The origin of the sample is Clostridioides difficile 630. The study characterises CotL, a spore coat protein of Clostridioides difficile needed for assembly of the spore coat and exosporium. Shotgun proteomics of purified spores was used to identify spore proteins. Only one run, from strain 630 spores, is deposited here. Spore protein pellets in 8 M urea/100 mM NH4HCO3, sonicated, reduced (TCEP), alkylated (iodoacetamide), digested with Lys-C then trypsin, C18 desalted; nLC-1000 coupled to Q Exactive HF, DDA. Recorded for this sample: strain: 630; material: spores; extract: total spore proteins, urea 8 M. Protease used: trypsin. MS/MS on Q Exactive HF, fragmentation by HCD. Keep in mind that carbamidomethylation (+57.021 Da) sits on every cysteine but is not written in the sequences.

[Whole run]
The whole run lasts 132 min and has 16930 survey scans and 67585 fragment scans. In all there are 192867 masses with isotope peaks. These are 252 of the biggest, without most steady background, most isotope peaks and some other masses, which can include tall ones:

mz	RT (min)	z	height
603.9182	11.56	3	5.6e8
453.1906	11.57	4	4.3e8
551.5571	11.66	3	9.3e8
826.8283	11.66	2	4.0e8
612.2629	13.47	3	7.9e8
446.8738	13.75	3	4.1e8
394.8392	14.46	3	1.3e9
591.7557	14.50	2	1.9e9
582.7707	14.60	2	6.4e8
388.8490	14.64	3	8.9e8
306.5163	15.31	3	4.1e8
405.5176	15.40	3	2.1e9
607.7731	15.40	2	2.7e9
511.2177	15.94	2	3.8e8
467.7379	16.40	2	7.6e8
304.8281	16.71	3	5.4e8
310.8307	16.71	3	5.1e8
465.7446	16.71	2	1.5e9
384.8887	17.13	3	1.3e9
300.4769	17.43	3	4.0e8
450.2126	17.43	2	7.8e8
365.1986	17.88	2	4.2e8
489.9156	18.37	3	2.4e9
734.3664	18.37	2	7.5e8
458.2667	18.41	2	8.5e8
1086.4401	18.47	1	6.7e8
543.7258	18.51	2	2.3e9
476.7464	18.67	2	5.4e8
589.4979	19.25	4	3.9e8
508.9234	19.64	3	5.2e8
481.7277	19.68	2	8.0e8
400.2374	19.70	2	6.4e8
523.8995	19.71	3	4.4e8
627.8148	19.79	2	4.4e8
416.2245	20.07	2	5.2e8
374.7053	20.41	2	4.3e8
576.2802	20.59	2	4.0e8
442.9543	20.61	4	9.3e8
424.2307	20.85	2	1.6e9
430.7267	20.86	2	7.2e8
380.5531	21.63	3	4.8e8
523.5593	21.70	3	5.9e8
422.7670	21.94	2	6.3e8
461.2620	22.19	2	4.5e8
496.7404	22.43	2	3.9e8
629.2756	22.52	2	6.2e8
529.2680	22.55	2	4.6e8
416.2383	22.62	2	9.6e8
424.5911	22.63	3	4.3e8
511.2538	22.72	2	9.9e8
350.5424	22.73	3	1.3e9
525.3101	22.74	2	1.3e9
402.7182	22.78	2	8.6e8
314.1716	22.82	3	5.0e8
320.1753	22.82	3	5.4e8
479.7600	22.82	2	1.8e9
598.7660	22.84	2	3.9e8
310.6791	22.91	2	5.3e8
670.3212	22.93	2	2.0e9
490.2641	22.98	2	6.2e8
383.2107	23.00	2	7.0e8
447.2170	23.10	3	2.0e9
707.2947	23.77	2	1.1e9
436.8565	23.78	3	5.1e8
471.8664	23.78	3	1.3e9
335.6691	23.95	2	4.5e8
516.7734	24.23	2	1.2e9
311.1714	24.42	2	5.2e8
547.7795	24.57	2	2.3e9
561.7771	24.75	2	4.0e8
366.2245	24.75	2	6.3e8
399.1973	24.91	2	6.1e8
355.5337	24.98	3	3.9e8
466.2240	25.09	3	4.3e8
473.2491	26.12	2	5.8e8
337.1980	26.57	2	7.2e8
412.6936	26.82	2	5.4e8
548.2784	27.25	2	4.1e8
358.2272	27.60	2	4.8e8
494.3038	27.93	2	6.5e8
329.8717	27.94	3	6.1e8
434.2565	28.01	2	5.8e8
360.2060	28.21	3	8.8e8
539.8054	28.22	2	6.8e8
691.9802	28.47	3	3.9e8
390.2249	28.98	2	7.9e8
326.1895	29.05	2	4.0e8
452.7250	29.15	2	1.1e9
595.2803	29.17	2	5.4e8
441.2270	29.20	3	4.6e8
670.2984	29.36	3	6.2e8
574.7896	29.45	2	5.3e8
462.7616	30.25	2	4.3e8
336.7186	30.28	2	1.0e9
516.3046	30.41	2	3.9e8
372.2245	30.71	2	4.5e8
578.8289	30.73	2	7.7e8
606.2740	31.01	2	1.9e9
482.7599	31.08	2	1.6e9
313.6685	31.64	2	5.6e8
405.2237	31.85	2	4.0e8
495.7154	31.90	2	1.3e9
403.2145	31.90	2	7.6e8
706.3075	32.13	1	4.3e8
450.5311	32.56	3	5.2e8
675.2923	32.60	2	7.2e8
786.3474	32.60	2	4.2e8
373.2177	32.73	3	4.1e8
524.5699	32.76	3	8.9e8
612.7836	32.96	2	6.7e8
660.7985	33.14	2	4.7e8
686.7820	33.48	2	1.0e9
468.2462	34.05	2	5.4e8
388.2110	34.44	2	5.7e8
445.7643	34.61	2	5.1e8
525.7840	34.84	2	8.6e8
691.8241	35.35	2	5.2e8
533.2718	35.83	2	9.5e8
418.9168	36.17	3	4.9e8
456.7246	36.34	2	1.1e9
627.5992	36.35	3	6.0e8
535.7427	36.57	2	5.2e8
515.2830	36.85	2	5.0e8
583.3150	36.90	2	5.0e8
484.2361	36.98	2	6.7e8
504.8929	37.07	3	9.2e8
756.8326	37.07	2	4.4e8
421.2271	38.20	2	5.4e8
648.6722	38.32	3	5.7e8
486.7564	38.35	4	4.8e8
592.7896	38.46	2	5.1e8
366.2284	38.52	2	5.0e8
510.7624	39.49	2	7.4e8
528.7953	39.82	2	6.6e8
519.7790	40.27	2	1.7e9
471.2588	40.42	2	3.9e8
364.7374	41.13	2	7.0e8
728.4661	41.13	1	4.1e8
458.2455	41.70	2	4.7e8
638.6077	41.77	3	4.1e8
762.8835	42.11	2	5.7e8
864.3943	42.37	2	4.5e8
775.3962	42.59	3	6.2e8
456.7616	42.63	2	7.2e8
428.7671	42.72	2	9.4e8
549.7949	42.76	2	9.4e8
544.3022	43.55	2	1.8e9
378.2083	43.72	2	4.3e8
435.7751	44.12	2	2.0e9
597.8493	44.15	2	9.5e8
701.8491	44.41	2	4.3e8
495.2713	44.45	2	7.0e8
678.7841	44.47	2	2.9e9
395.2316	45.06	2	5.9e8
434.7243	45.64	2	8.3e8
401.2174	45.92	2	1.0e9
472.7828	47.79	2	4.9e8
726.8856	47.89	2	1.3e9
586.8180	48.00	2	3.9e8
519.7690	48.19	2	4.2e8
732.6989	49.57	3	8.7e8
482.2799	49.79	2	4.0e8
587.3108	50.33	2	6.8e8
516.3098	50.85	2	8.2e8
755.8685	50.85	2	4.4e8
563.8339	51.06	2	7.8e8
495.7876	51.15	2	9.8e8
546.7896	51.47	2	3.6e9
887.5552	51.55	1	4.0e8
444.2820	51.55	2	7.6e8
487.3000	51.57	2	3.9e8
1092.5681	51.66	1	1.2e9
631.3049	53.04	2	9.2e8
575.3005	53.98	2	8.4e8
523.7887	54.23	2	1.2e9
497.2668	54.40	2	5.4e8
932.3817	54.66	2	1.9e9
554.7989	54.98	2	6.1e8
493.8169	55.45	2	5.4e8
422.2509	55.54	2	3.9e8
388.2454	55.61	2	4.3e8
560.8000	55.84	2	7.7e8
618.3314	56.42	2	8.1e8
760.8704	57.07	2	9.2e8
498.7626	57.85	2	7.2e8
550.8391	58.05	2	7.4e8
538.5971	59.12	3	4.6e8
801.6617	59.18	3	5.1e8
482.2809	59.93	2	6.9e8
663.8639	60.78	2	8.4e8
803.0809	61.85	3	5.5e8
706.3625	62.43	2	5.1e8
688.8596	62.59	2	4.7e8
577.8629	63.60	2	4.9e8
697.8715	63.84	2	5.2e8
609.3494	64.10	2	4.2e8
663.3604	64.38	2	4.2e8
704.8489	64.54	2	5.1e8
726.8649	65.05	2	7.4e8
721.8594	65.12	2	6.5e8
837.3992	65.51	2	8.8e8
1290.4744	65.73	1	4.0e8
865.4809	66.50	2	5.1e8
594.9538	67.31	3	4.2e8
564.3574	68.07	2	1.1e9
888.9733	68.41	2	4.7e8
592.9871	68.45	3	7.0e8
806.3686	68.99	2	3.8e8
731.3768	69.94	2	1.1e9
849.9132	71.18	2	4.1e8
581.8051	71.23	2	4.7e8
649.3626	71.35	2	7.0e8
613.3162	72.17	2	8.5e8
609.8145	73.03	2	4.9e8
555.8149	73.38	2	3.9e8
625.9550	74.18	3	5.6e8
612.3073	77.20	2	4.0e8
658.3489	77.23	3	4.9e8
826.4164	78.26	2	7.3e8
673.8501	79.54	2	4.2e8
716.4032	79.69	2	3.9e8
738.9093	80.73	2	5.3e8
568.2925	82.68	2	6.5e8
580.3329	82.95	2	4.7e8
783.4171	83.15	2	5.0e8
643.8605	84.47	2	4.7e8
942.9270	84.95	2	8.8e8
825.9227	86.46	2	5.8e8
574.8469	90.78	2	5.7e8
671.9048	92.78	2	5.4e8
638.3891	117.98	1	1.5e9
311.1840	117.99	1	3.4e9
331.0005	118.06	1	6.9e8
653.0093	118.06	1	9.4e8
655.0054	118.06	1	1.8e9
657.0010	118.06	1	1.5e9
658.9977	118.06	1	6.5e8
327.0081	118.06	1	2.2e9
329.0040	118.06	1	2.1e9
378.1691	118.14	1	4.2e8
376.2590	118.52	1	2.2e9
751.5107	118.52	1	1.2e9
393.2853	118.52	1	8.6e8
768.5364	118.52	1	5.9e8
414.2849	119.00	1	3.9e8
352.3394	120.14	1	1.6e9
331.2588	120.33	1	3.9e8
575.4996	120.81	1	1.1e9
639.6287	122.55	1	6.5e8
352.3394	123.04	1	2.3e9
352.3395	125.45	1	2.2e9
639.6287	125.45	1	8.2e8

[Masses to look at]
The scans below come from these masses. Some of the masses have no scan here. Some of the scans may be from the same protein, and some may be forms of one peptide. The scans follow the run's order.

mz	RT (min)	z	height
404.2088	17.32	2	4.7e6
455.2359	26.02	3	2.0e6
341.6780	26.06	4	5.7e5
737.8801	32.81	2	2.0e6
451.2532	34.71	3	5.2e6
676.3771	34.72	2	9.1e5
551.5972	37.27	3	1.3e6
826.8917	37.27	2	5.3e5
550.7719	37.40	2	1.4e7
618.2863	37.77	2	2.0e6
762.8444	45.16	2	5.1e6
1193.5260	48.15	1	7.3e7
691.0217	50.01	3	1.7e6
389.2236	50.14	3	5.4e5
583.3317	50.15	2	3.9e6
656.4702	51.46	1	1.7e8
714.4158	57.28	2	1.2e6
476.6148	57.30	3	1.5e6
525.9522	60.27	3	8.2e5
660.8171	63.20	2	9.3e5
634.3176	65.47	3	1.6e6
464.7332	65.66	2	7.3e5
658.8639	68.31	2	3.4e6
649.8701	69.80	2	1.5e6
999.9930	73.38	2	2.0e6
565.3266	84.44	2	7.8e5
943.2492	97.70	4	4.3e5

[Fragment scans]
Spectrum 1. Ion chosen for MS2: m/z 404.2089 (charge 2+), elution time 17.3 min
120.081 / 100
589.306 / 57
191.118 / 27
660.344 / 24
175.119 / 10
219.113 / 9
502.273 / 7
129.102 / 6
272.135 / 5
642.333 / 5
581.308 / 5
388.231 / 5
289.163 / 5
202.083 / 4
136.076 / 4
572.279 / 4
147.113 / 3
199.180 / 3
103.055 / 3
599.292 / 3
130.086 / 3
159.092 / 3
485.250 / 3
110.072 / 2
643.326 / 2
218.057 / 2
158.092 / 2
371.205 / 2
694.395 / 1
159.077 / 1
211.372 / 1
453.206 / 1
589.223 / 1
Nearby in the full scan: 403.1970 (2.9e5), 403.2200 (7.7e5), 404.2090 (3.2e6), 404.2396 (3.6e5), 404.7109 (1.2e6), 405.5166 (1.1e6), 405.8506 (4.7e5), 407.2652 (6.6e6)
Call: FASNVNR (confidence 0.99)
Peak annotations: 175.119 is y1, 289.163 is y2, 388.231 is y3, 502.273 is y4, 589.306 is y5, 660.344 is y6, 219.113 is b2, 158.092 is y1-17, 272.135 is y2-17, 371.205 is y3-17, 485.250 is y4-17, 572.279 is y5-17, 642.333 is y6-18, 191.118 is a2, 159.077 is int AS, 202.083 is int SN, 120.081 is F immonium

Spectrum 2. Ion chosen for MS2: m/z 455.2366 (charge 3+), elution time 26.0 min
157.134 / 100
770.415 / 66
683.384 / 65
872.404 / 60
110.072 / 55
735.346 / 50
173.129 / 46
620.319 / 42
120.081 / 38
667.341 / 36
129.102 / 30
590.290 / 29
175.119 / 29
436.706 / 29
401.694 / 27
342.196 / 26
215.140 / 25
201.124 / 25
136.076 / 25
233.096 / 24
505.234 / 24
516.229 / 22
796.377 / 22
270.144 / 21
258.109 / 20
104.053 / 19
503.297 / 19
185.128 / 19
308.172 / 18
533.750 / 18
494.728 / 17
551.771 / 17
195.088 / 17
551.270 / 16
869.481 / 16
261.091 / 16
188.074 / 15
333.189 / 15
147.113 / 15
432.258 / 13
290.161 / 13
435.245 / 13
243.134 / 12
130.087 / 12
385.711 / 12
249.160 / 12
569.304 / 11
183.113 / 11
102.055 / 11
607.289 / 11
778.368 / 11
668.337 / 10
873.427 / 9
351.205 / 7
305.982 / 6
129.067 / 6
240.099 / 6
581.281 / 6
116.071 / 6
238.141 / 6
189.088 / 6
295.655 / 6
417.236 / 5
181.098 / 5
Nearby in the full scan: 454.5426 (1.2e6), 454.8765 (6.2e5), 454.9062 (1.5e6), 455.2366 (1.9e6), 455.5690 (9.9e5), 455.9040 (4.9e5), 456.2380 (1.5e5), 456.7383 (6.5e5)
Call: AILGHHDGMGVTR (confidence 0.99)
Peak annotations: 175.119 is y1, 432.258 is y4, 620.319 is y6, 735.346 is y7, 872.404 is y8, 436.706 is y8(2+), 505.234 is y9(2+), 533.750 is y10(2+), 590.290 is y11(2+), 185.128 is b2, 581.281 is y11-18(2+), 157.134 is a2, 308.172 is int LGH, 104.053 is M immonium, 110.072 is H immonium

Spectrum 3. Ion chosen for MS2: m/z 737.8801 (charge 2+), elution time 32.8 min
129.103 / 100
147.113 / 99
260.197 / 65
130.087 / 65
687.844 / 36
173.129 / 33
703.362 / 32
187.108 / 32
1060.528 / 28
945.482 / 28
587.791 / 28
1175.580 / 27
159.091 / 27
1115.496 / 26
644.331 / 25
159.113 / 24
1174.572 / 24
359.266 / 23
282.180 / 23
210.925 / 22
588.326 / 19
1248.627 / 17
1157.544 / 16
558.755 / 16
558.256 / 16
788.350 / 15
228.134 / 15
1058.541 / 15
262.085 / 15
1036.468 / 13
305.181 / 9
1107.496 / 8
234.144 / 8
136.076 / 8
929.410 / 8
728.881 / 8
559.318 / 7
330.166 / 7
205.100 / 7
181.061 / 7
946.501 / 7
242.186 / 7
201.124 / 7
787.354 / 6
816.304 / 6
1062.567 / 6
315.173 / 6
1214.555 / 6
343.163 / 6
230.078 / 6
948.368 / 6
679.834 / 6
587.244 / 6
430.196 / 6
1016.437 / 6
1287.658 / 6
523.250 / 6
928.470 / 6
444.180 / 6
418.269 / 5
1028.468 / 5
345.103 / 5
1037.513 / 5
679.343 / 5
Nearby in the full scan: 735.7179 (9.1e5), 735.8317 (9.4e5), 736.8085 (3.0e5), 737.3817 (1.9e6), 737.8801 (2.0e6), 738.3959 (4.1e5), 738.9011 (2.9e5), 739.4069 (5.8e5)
Call: VSLNDNKDNDVLK as its M+1 isotope (confidence 0.99)
Peak annotations: 147.113 is y1, 260.197 is y2, 359.266 is y3, 703.362 is y6, 1060.528 is y9, 1174.572 is y10, 587.791 is y10(2+), 1287.658 is y11, 644.331 is y11(2+), 687.844 is y12(2+), 187.108 is b2, 1115.496 is b10, 558.256 is b10(2+), 1214.555 is b11, 129.103 is y1-18, 130.087 is y1-17, 242.186 is y2-18, 928.470 is y8-17, 1157.544 is y10-17, 282.180 is b3-18, 159.113 is a2, 173.129 is int SL-28, 201.124 is int SL, 228.134 is int LN, 230.078 is int ND, 343.163 is int LND, 345.103 is int DND, 430.196 is int SLND, 558.755 is b10(2+) isotope, 1175.580 is y10 isotope

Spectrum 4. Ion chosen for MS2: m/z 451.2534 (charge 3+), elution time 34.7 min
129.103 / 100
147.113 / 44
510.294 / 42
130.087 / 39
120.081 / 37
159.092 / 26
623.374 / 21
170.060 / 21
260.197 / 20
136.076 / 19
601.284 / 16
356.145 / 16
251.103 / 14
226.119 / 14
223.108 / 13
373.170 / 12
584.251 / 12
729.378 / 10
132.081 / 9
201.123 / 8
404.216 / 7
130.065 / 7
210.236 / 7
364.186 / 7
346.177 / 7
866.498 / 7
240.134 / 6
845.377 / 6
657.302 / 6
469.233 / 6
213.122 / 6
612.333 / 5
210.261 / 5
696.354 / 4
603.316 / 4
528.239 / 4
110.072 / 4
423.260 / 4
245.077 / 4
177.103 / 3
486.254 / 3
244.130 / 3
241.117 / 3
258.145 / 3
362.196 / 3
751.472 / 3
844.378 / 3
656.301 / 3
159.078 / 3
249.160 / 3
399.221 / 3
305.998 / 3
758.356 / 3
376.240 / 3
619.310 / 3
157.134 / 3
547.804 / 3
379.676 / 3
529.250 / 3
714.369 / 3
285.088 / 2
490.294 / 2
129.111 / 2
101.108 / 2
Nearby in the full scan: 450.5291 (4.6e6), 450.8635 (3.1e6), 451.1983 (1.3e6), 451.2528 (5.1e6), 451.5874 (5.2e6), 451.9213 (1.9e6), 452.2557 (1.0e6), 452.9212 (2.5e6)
Call: KEDIDKISYIK (confidence 0.99)
Peak annotations: 147.113 is y1, 260.197 is y2, 423.260 is y3, 510.294 is y4, 623.374 is y5, 751.472 is y6, 376.240 is y6(2+), 866.498 is y7, 490.294 is y8(2+), 547.804 is y9(2+), 612.333 is y10(2+), 258.145 is b2, 373.170 is b3, 486.254 is b4, 601.284 is b5, 729.378 is b6, 129.103 is y1-18, 130.087 is y1-17, 240.134 is b2-18, 241.117 is b2-17, 356.145 is b3-17, 469.233 is b4-17, 584.251 is b5-17, 101.108 is a1, 201.123 is int IS, 223.108 is int SY-28, 244.130 is int DK, 245.077 is int ED, 251.103 is int SY, 346.177 is int ISY-18, 364.186 is int ISY, 136.076 is Y immonium

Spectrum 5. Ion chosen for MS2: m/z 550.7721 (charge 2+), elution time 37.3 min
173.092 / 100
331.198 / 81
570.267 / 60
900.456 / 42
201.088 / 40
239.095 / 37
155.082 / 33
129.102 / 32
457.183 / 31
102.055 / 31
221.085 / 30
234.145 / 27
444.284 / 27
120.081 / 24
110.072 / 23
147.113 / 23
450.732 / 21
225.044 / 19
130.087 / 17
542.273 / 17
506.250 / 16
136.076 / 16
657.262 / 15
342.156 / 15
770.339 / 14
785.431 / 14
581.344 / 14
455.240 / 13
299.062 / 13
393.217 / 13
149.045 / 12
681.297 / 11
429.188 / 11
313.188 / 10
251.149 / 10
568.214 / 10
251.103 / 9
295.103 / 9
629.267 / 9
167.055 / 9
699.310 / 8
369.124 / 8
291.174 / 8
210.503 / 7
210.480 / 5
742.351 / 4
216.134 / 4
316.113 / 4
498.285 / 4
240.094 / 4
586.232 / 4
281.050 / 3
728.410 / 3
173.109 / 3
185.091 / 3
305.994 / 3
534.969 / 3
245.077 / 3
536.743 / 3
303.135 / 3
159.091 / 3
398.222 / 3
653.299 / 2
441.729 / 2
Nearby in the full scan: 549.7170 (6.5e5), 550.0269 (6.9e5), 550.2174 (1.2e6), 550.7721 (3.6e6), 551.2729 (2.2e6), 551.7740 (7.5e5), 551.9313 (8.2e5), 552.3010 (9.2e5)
Call: unknown

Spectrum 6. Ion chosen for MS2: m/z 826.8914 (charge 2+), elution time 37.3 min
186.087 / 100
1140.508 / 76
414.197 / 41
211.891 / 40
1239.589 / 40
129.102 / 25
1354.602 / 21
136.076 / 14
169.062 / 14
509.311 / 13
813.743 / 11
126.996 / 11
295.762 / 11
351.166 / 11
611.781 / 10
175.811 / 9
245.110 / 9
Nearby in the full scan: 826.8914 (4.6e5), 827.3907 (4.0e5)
Call: ANLDVGNETDDFSKK (confidence 0.90)
Peak annotations: 509.311 is y4, 1140.508 is y10, 1239.589 is y11, 1354.602 is y12, 186.087 is b2, 414.197 is b4, 129.102 is y1-18, 611.781 is y11-17(2+), 169.062 is b2-17

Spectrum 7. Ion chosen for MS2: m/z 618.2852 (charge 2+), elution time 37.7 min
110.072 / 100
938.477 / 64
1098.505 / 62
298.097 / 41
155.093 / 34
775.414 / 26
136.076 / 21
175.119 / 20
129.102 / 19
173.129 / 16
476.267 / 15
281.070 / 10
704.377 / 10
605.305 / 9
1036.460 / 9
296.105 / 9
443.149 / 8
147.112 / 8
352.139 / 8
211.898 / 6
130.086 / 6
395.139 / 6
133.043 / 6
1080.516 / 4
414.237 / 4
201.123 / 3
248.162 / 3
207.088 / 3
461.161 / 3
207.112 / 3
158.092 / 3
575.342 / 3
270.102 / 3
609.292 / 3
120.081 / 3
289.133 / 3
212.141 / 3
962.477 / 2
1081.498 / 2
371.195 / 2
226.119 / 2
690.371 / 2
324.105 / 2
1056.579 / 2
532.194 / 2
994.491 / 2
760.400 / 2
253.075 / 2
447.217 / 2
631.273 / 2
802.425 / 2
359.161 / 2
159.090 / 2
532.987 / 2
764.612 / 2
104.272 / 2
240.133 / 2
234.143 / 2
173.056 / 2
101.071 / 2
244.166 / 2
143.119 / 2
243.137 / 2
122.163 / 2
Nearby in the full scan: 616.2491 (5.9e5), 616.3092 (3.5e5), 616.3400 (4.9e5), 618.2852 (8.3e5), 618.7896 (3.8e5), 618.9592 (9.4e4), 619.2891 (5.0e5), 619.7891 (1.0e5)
Call: HCYAVEAVMR (confidence 0.99)
Peak annotations: 175.119 is y1, 476.267 is y4, 605.305 is y5, 704.377 is y6, 775.414 is y7, 938.477 is y8, 1098.505 is y9, 298.097 is b2, 461.161 is b3, 532.194 is b4, 631.273 is b5, 158.092 is y1-17, 289.133 is y2-17, 443.149 is b3-18, 270.102 is a2, 371.195 is int AVEA, 395.139 is int CYA, 110.072 is H immonium, 133.043 is C(cam) immonium, 136.076 is Y immonium

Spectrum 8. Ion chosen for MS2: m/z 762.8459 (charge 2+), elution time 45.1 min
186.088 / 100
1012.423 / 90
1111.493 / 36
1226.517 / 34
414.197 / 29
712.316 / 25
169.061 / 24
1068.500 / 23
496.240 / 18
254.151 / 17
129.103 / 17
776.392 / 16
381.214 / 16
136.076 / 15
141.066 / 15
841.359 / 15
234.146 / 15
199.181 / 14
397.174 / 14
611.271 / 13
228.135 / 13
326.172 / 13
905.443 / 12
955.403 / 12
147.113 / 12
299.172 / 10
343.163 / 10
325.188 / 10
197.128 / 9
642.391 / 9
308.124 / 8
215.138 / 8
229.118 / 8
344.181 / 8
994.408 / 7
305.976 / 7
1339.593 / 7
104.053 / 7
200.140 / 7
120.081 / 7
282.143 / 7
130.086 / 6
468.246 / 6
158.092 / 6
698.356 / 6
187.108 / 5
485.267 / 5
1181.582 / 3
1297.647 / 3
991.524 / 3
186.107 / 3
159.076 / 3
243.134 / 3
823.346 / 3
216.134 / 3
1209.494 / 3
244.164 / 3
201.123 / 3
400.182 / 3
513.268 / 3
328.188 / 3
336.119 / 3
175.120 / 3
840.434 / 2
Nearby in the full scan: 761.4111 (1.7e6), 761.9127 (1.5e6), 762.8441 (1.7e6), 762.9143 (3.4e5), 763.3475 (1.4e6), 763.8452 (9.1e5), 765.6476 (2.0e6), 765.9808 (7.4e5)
Against scan 6, the neutral mass is about 128.09 Da lighter. The peaks in common include scan 6's b2 and b4. Shifted by that mass: scan 6's y4 to 381.214 (y3 here), y10 to 1012.423 (y9 here), y11 to 1111.493 (y10 here), y12 to 1226.517 (y11 here).
Call: ANLDVGNETDDFSK (confidence 0.99)
Peak annotations: 147.113 is y1, 234.146 is y2, 381.214 is y3, 496.240 is y4, 611.271 is y5, 712.316 is y6, 841.359 is y7, 955.403 is y8, 1012.423 is y9, 1111.493 is y10, 1226.517 is y11, 1339.593 is y12, 186.088 is b2, 299.172 is b3, 414.197 is b4, 513.268 is b5, 129.103 is y1-18, 130.086 is y1-17, 216.134 is y2-18, 823.346 is y7-18, 994.408 is y9-18, 1209.494 is y11-17, 169.061 is b2-17, 282.143 is b3-17, 397.174 is b4-17, 158.092 is a2, 200.140 is int NL-28, 201.123 is int LD-28, 228.135 is int NL, 229.118 is int LD, 328.188 is int LDV, 343.163 is int NLD, 400.182 is int VGNE, 120.081 is F immonium
Looks chimeric with: ITEIYEGTSEVQR, 2+, precursor 762.88. Ions: 175.120 is y1, 215.138 is b2, 344.181 is b3, 776.392 is y7, 1068.500 is y9, 1181.582 is y10

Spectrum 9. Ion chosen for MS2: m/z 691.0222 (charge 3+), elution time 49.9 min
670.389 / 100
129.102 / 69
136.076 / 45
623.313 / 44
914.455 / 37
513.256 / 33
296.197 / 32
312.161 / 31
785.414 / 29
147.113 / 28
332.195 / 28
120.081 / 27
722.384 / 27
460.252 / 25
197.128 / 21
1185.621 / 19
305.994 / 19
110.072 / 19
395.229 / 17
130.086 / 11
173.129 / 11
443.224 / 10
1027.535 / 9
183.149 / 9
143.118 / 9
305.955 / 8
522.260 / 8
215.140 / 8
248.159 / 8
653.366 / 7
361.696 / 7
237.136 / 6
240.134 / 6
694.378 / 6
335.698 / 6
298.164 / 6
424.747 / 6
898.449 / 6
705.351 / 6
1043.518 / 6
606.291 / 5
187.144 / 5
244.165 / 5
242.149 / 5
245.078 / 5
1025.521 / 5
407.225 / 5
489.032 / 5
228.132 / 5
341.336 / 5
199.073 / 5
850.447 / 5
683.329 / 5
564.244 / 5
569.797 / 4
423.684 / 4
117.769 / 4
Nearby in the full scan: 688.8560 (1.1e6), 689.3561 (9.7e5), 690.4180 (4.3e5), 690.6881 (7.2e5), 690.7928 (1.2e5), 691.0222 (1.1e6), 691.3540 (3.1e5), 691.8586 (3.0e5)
Call: KEDIHVYGTIEDPIQGQK as its M+1 isotope (confidence 0.99)
Peak annotations: 147.113 is y1, 332.195 is y3, 460.252 is y4, 670.389 is y6, 335.698 is y6(2+), 785.414 is y7, 914.455 is y8, 1027.535 is y9, 1185.621 is y11, 623.313 is b5, 312.161 is b5(2+), 722.384 is b6, 361.696 is b6(2+), 443.224 is b7(2+), 1043.518 is b9, 522.260 is b9(2+), 898.449 is b16(2+), 129.102 is y1-18, 130.086 is y1-17, 653.366 is y6-17, 240.134 is b2-18, 606.291 is b5-17, 705.351 is b6-17, 1025.521 is b9-18, 513.256 is b9-18(2+), 569.797 is b10-18(2+), 187.144 is int TI-28, 197.128 is int TI-18, 215.140 is int TI, 237.136 is int HV, 242.149 is int IQ, 245.078 is int ED, 110.072 is H immonium, 136.076 is Y immonium

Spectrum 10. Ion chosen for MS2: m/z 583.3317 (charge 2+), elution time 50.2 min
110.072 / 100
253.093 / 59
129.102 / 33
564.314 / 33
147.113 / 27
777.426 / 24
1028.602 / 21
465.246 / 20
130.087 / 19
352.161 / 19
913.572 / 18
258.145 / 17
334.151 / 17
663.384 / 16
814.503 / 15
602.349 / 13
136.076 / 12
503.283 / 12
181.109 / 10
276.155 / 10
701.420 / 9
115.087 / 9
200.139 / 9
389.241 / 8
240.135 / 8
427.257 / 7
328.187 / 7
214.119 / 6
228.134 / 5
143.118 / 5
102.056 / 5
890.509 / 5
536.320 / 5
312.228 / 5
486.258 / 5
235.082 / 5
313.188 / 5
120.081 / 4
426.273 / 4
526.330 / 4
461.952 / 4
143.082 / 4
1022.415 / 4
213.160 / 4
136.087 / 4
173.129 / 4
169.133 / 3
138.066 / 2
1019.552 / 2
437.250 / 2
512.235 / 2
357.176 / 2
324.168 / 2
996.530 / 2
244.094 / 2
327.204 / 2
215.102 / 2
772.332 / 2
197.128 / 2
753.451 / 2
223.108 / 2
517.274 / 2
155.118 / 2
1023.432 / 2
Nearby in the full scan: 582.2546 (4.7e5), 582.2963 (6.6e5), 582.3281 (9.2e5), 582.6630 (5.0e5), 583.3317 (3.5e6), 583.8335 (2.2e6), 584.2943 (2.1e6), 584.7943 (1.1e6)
Call: HDVLVVNLEK (confidence 0.99)
Peak annotations: 147.113 is y1, 276.155 is y2, 389.241 is y3, 503.283 is y4, 602.349 is y5, 701.420 is y6, 814.503 is y7, 913.572 is y8, 1028.602 is y9, 253.093 is b2, 352.161 is b3, 465.246 is b4, 564.314 is b5, 663.384 is b6, 777.426 is b7, 890.509 is b8, 1019.552 is b9, 129.102 is y1-18, 130.087 is y1-17, 258.145 is y2-18, 486.258 is y4-17, 235.082 is b2-18, 334.151 is b3-18, 437.250 is b8-17(2+), 324.168 is a3, 536.320 is a5, 200.139 is int NL-28, 213.160 is int VL, 214.119 is int VN, 215.102 is int DV, 228.134 is int NL, 312.228 is int VLV, 313.188 is int VVN, 327.204 is int VNL, 328.187 is int DVL, 357.176 is int NLE, 426.273 is int LVVN, 427.257 is int DVLV, 102.056 is E immonium, 110.072 is H immonium

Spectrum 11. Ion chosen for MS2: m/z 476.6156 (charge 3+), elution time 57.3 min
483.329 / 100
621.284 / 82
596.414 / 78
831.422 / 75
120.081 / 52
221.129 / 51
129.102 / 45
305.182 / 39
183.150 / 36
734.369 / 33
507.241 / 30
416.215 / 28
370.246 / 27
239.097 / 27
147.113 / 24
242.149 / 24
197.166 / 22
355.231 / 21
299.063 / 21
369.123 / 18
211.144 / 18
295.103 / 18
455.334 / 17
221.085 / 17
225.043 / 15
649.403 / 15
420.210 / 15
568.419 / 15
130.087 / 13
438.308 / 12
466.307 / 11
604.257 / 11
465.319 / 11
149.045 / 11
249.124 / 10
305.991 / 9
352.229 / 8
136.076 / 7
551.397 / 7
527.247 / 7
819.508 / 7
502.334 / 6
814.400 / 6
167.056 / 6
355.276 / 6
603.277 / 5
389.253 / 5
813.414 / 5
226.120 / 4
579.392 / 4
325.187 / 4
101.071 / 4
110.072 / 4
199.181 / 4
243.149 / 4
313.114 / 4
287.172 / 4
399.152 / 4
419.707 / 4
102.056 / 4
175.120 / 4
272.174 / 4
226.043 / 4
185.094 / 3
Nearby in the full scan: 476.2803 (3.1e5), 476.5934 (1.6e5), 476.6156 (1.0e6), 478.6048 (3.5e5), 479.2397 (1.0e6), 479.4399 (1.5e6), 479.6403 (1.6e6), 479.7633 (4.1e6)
Call: KLQLIPLNSDGTK as its M+1 isotope (confidence 0.99)
Peak annotations: 147.113 is y1, 305.182 is y3, 420.210 is y4, 507.241 is y5, 621.284 is y6, 734.369 is y7, 831.422 is y8, 416.215 is y8(2+), 370.246 is b3, 483.329 is b4, 596.414 is b5, 129.102 is y1-18, 130.087 is y1-17, 287.172 is y3-18, 603.277 is y6-18, 604.257 is y6-17, 813.414 is y8-18, 814.400 is y8-17, 465.319 is b4-18, 466.307 is b4-17, 579.392 is b5-17, 455.334 is a4, 568.419 is a5, 183.150 is int IP-28, 211.144 is int IP, 242.149 is int LQ, 325.187 is int PLN, 527.247 is int PLNSD, 101.071 is Q immonium

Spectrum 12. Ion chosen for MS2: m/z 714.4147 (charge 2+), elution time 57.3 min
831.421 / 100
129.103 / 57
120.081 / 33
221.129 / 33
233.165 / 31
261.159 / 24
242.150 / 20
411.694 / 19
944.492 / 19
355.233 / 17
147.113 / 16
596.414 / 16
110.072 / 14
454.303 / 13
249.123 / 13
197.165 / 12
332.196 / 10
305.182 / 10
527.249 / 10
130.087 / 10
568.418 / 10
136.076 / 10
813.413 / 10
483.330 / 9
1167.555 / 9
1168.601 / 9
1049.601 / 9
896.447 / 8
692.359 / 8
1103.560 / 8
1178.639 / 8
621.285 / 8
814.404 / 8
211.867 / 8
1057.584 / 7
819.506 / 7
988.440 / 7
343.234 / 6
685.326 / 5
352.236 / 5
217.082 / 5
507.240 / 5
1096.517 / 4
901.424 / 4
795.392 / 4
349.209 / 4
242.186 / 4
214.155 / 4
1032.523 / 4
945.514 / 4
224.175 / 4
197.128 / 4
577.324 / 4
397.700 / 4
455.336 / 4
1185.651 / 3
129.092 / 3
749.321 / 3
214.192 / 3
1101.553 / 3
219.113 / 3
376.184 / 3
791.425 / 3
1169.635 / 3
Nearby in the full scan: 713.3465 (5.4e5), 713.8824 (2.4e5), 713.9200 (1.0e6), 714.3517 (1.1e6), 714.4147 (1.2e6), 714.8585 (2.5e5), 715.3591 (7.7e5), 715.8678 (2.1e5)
Call: KLQLIPLNSDGTK as its M+1 isotope (confidence 0.99)
Peak annotations: 147.113 is y1, 305.182 is y3, 507.240 is y5, 621.285 is y6, 831.421 is y8, 1057.584 is y10, 1185.651 is y11, 242.186 is b2, 483.330 is b4, 596.414 is b5, 129.103 is y1-18, 130.087 is y1-17, 813.413 is y8-18, 814.404 is y8-17, 224.175 is b2-18, 352.236 is b3-18, 214.192 is a2, 455.336 is a4, 568.418 is a5, 355.233 is int LQL, 527.249 is int PLNSD

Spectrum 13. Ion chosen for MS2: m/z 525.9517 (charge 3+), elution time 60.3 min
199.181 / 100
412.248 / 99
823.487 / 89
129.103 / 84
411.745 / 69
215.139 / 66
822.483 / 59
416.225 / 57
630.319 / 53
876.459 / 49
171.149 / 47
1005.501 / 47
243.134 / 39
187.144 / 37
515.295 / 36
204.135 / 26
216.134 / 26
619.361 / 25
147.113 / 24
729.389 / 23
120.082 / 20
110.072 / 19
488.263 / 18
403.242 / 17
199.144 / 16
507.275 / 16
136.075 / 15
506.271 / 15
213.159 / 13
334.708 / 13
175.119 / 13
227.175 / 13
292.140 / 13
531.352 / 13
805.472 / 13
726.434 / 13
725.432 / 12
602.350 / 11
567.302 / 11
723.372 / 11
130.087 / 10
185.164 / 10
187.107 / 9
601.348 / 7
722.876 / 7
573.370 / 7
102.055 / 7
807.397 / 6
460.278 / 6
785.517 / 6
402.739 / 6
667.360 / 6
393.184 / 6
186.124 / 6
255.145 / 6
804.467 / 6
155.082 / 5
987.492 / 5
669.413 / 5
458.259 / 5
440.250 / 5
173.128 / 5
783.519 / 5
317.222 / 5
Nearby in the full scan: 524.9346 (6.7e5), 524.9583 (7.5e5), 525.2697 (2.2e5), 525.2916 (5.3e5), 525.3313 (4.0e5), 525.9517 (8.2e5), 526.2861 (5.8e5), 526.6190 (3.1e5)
Call: IELSKEFVDVSGPR (confidence 0.99)
Peak annotations: 175.119 is y1, 416.225 is y4, 515.295 is y5, 630.319 is y6, 729.389 is y7, 876.459 is y8, 1005.501 is y9, 567.302 is y10(2+), 667.360 is y12(2+), 243.134 is b2, 255.145 is y2-17, 987.492 is y9-18, 722.876 is y13-18(2+), 723.372 is y13-17(2+), 215.139 is a2, 458.259 is int ELSK, 102.055 is E immonium, 120.082 is F immonium

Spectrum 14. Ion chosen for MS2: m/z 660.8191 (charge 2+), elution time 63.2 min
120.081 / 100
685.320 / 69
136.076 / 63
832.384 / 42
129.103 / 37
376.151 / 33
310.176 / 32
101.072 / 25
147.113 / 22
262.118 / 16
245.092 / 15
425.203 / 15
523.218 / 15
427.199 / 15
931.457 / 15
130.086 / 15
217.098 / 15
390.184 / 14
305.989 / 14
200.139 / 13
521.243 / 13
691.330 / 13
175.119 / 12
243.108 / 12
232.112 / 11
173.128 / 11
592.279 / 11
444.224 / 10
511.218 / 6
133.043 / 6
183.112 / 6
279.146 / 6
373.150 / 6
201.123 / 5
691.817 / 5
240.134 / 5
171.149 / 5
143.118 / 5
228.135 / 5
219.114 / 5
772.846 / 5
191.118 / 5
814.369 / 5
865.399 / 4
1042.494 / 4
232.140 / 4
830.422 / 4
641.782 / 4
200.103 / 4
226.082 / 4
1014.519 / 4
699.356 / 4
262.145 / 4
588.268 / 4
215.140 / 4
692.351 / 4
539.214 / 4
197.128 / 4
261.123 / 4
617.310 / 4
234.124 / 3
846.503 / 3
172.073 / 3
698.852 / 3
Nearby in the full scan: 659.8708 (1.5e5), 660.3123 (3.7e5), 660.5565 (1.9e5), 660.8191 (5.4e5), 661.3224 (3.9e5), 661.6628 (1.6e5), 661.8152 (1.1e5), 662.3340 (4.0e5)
Call: FNQVFPYDYK (confidence 0.99)
Peak annotations: 147.113 is y1, 310.176 is y2, 425.203 is y3, 588.268 is y4, 685.320 is y5, 832.384 is y6, 931.457 is y7, 262.118 is b2, 129.103 is y1-18, 130.086 is y1-17, 1042.494 is y8-17, 245.092 is b2-17, 373.150 is b3-17, 234.124 is a2, 200.139 is int QV-28, 228.135 is int QV, 243.108 is int NQ, 261.123 is int PY, 376.151 is int PYD, 523.218 is int FPYD, 539.214 is int PYDY, 101.072 is Q immonium, 120.081 is F immonium, 136.076 is Y immonium

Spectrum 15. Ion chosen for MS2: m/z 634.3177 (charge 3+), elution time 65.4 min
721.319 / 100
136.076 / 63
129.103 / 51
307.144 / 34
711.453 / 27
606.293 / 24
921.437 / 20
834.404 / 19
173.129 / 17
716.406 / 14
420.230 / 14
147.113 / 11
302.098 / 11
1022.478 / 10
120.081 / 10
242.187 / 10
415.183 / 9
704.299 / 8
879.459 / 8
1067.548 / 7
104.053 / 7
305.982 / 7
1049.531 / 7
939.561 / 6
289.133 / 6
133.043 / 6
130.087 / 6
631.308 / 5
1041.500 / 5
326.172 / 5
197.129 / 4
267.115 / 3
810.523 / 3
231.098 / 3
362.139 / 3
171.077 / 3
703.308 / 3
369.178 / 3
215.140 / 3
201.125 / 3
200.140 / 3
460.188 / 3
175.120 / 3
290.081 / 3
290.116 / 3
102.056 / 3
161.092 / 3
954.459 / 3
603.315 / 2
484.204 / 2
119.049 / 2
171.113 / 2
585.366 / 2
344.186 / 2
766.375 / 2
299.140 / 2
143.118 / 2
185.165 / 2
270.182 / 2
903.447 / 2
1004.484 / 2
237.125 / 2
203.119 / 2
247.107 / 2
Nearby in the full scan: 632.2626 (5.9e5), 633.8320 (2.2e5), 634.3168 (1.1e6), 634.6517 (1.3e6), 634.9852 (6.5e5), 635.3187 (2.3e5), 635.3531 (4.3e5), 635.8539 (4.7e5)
Call: unidentified

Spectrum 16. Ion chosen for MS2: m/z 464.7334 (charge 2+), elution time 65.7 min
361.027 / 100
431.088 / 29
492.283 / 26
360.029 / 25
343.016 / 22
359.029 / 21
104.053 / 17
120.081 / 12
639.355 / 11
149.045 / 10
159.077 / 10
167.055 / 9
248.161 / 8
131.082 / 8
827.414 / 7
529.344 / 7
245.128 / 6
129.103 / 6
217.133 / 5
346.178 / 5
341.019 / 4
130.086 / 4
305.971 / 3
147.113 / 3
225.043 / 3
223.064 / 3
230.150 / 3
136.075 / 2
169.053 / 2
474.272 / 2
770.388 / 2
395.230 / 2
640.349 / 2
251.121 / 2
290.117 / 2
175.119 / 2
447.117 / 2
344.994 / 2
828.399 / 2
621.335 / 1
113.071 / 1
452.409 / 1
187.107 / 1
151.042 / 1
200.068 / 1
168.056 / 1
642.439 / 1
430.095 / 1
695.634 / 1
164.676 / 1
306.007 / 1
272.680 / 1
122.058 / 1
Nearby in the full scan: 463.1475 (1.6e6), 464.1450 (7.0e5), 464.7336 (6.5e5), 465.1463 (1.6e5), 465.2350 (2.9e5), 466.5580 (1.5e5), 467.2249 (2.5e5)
Call: TGMFPFTK (confidence 0.99)
Peak annotations: 147.113 is y1, 248.161 is y2, 395.230 is y3, 492.283 is y4, 639.355 is y5, 770.388 is y6, 827.414 is y7, 159.077 is b2, 290.117 is b3, 129.103 is y1-18, 130.086 is y1-17, 230.150 is y2-18, 474.272 is y4-18, 621.335 is y5-18, 131.082 is a2, 346.178 is int PFT, 104.053 is M immonium, 120.081 is F immonium

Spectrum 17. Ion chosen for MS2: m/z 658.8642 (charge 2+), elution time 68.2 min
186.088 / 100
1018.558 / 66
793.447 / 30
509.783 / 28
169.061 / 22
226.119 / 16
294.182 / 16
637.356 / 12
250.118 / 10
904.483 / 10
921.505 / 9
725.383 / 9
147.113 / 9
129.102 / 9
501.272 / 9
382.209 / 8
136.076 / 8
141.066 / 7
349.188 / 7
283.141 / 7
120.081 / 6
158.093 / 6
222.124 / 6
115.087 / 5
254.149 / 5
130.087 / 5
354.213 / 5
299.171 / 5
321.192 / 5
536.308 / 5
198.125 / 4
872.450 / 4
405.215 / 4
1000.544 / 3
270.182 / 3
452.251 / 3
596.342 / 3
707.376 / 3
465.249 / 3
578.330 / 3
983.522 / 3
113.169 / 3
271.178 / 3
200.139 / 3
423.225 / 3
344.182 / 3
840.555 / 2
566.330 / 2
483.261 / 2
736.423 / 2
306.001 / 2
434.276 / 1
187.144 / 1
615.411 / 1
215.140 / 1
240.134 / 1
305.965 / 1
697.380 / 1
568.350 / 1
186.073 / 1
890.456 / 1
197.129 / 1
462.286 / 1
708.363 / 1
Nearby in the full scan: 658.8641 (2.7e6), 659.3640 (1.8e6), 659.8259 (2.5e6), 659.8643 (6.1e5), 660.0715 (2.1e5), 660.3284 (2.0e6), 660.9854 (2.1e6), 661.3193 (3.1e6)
Call: ANIPQGVTLEFK (confidence 0.70); alternatively ANIPQGVTIEFK (confidence 0.30)
Leucine and isoleucine cannot be told apart here.
Peak annotations (best match): 147.113 is y1, 294.182 is y2, 423.225 is y3, 536.308 is y4, 637.356 is y5, 736.423 is y6, 793.447 is y7, 921.505 is y8, 1018.558 is y9, 509.783 is y9(2+), 566.330 is y10(2+), 186.088 is b2, 299.171 is b3, 129.102 is y1-18, 130.087 is y1-17, 405.215 is y3-18, 904.483 is y8-17, 452.251 is y8-18(2+), 1000.544 is y9-18, 501.272 is y9-17(2+), 169.061 is b2-17, 158.093 is a2, 271.178 is a3, 187.144 is int TL-28, 197.129 is int TL-18, 198.125 is int PQ-28, 215.140 is int TL, 226.119 is int PQ, 283.141 is int PQG, 344.182 is int TLE, 382.209 is int PQGV, 596.342 is int PQGVTL, 120.081 is F immonium

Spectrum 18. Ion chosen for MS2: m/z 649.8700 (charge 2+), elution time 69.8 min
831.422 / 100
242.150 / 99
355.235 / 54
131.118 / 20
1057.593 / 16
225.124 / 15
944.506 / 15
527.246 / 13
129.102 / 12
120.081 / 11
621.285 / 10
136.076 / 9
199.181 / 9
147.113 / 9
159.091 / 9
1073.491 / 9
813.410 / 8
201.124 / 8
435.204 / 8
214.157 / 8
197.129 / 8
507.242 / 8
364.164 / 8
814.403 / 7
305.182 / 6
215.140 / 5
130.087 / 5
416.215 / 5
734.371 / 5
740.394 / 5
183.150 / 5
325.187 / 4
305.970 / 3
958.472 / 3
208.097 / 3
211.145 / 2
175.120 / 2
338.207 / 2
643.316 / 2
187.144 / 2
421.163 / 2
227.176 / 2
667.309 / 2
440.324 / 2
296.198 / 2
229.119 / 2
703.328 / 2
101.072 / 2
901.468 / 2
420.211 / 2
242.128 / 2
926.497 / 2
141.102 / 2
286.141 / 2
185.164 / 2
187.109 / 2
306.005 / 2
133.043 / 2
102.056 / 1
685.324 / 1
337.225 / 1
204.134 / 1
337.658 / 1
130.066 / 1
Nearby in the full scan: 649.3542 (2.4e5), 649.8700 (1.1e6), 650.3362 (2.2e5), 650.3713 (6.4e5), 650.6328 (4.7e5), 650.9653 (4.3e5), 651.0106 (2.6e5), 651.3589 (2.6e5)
Call: LQLIPLNSDGTK (confidence 0.99)
Peak annotations: 147.113 is y1, 305.182 is y3, 420.211 is y4, 507.242 is y5, 621.285 is y6, 734.371 is y7, 831.422 is y8, 416.215 is y8(2+), 944.506 is y9, 1057.593 is y10, 242.150 is b2, 355.235 is b3, 129.102 is y1-18, 130.087 is y1-17, 813.410 is y8-18, 814.403 is y8-17, 926.497 is y9-18, 225.124 is b2-17, 337.225 is b3-18, 338.207 is b3-17, 214.157 is a2, 183.150 is int IP-28, 199.181 is int LI-28, 211.145 is int IP, 227.176 is int LI, 325.187 is int PLN, 527.246 is int PLNSD, 101.072 is Q immonium

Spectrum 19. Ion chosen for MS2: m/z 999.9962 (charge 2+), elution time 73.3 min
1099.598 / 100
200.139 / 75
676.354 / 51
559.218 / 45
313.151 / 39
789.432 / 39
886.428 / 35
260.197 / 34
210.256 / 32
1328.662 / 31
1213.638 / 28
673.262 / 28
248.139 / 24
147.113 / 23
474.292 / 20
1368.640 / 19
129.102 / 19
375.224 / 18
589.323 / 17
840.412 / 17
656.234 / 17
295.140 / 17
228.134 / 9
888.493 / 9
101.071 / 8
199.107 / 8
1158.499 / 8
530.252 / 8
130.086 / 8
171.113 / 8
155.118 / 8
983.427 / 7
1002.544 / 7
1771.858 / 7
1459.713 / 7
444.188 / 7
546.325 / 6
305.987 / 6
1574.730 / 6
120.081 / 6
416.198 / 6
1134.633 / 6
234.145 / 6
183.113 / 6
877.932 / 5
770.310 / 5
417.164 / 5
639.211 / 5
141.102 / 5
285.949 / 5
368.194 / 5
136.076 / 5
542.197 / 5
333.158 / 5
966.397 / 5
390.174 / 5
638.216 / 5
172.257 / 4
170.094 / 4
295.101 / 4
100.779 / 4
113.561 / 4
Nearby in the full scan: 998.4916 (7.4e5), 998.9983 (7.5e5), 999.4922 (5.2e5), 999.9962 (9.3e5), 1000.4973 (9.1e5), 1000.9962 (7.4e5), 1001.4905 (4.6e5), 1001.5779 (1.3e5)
Call: NIPTNMDNPNVISDVDIK (confidence 0.99)
Peak annotations: 147.113 is y1, 260.197 is y2, 375.224 is y3, 474.292 is y4, 589.323 is y5, 676.354 is y6, 789.432 is y7, 888.493 is y8, 1002.544 is y9, 1099.598 is y10, 1213.638 is y11, 1328.662 is y12, 1459.713 is y13, 1771.858 is y16, 886.428 is y16(2+), 228.134 is b2, 129.102 is y1-18, 130.086 is y1-17, 200.139 is a2, 171.113 is int PT-28, 199.107 is int PT, 295.140 is int PTN-18, 313.151 is int PTN, 417.164 is int SDVD, 444.188 is int PTNM, 559.218 is int PTNMD, 673.262 is int PTNMDN

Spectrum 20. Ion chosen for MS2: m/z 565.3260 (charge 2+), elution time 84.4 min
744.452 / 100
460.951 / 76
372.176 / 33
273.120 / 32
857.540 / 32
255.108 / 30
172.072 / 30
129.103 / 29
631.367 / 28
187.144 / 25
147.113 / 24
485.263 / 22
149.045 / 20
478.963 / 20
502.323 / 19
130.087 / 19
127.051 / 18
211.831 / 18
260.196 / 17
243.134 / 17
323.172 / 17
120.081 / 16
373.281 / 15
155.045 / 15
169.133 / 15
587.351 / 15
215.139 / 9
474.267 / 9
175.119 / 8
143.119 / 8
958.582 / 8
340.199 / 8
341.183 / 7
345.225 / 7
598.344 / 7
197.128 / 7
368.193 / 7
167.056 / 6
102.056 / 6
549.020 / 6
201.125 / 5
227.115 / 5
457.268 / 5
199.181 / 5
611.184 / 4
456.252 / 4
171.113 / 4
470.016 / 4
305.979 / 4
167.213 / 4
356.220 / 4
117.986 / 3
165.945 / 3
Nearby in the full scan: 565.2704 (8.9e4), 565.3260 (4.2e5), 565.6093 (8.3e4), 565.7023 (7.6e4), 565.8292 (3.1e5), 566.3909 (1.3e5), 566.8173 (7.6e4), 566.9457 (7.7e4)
Call: GNTILEELIK (confidence 0.99)
Peak annotations: 147.113 is y1, 260.196 is y2, 373.281 is y3, 502.323 is y4, 631.367 is y5, 744.452 is y6, 857.540 is y7, 958.582 is y8, 172.072 is b2, 273.120 is b3, 129.103 is y1-18, 130.087 is y1-17, 155.045 is b2-17, 255.108 is b3-18, 368.193 is b4-18, 187.144 is int TI-28, 197.128 is int TI-18, 215.139 is int TI, 243.134 is int LE, 356.220 is int ILE, 372.176 is int LEE, 457.268 is int TILE, 485.263 is int ILEE, 102.056 is E immonium

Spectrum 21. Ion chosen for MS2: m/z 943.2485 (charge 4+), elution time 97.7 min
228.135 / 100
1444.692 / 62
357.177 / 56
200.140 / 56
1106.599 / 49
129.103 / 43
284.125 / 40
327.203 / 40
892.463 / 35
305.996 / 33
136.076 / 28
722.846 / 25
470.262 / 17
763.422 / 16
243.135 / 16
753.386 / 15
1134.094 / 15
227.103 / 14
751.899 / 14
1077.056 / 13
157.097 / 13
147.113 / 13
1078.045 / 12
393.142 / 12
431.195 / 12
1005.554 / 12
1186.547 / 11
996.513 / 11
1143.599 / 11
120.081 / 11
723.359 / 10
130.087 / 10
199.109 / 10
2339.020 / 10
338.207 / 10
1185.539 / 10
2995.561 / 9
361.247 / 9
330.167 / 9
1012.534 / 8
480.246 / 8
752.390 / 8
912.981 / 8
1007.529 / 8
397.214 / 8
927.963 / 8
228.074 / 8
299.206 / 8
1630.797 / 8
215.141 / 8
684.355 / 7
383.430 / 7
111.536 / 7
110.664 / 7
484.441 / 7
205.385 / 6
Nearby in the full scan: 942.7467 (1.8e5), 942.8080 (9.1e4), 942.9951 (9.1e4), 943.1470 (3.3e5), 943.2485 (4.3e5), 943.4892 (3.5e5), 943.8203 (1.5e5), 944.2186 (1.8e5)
Call: TKPIDLADLANGEEKEVSLEIPEGITLEDSSITIK as its M+2 isotope (confidence 0.85)
Peak annotations: 147.113 is y1, 361.247 is y3, 763.422 is y7, 892.463 is y8, 1005.554 is y9, 1106.599 is y10, 751.899 is y14(2+), 327.203 is b3, 1012.534 is b19(2+), 1077.056 is b20(2+), 129.103 is y1-18, 130.087 is y1-17, 299.206 is a3, 284.125 is int PEG, 330.167 is int SLE

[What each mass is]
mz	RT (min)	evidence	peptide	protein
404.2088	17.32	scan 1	FASNVNR	Metal-dependent phosphohydrolase (Q189P8)
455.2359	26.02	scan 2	AILGHHDGMGVTR	Metal-dependent phosphohydrolase (Q189P8)
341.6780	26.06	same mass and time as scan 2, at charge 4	AILGHHDGMGVTR	Metal-dependent phosphohydrolase (Q189P8)
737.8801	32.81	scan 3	VSLNDNKDNDVLK as its M+1 isotope	Exported protein (Q18CJ9)
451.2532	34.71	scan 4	KEDIDKISYIK	Exported protein (Q18CJ9)
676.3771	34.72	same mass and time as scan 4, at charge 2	KEDIDKISYIK	Exported protein (Q18CJ9)
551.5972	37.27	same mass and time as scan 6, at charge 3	ANLDVGNETDDFSKK	Exported protein (Q18CJ9)
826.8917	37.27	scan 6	ANLDVGNETDDFSKK	Exported protein (Q18CJ9)
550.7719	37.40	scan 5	unknown	-
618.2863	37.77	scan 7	HCYAVEAVMR	Metal-dependent phosphohydrolase (Q189P8)
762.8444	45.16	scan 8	ANLDVGNETDDFSK	Exported protein (Q18CJ9)
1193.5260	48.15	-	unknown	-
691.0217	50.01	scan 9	KEDIHVYGTIEDPIQGQK as its M+1 isotope	Exported protein (Q18CJ9)
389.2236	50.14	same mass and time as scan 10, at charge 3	HDVLVVNLEK	Exported protein (Q18CJ9)
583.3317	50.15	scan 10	HDVLVVNLEK	Exported protein (Q18CJ9)
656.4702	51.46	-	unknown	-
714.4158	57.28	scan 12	KLQLIPLNSDGTK as its M+1 isotope	Exported protein (Q18CJ9)
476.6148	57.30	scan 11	KLQLIPLNSDGTK as its M+1 isotope	Exported protein (Q18CJ9)
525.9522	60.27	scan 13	IELSKEFVDVSGPR	Exported protein (Q18CJ9)
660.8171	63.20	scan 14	FNQVFPYDYK	hisK
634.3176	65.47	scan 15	unknown	-
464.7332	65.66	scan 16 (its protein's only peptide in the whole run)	TGMFPFTK	cls (rests on one peptide)
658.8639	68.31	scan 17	ANIPQGVTLEFK (I or L uncertain)	Exported protein (Q18CJ9)
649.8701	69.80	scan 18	LQLIPLNSDGTK	Exported protein (Q18CJ9)
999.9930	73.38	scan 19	NIPTNMDNPNVISDVDIK	Exported protein (Q18CJ9)
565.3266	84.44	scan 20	GNTILEELIK	hisK
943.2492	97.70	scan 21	TKPIDLADLANGEEKEVSLEIPEGITLEDSSITIK as its M+2 isotope	Exported protein (Q18CJ9)

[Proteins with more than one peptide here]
- Scans 1, 2 and 7: 3 peptides of Metal-dependent phosphohydrolase (CD630_07040, Q189P8). These scans cover residues 21-30, 90-102 and 149-155 of its 192 residues.
- Scans 3, 4, 6, 8, 9, 10, 11, 12, 13, 17, 18, 19 and 21: 12 peptides of Exported protein (CD630_01110, Q18CJ9). These scans cover residues 82-99, 105-126, 149-162, 173-199, 226-238, 253-298 and 320-337 of its 393 residues.
- Scans 14 and 20: 2 peptides of Histidinol-phosphatase (hisK, Q189T7). These scans cover residues 181-200 of its 259 residues.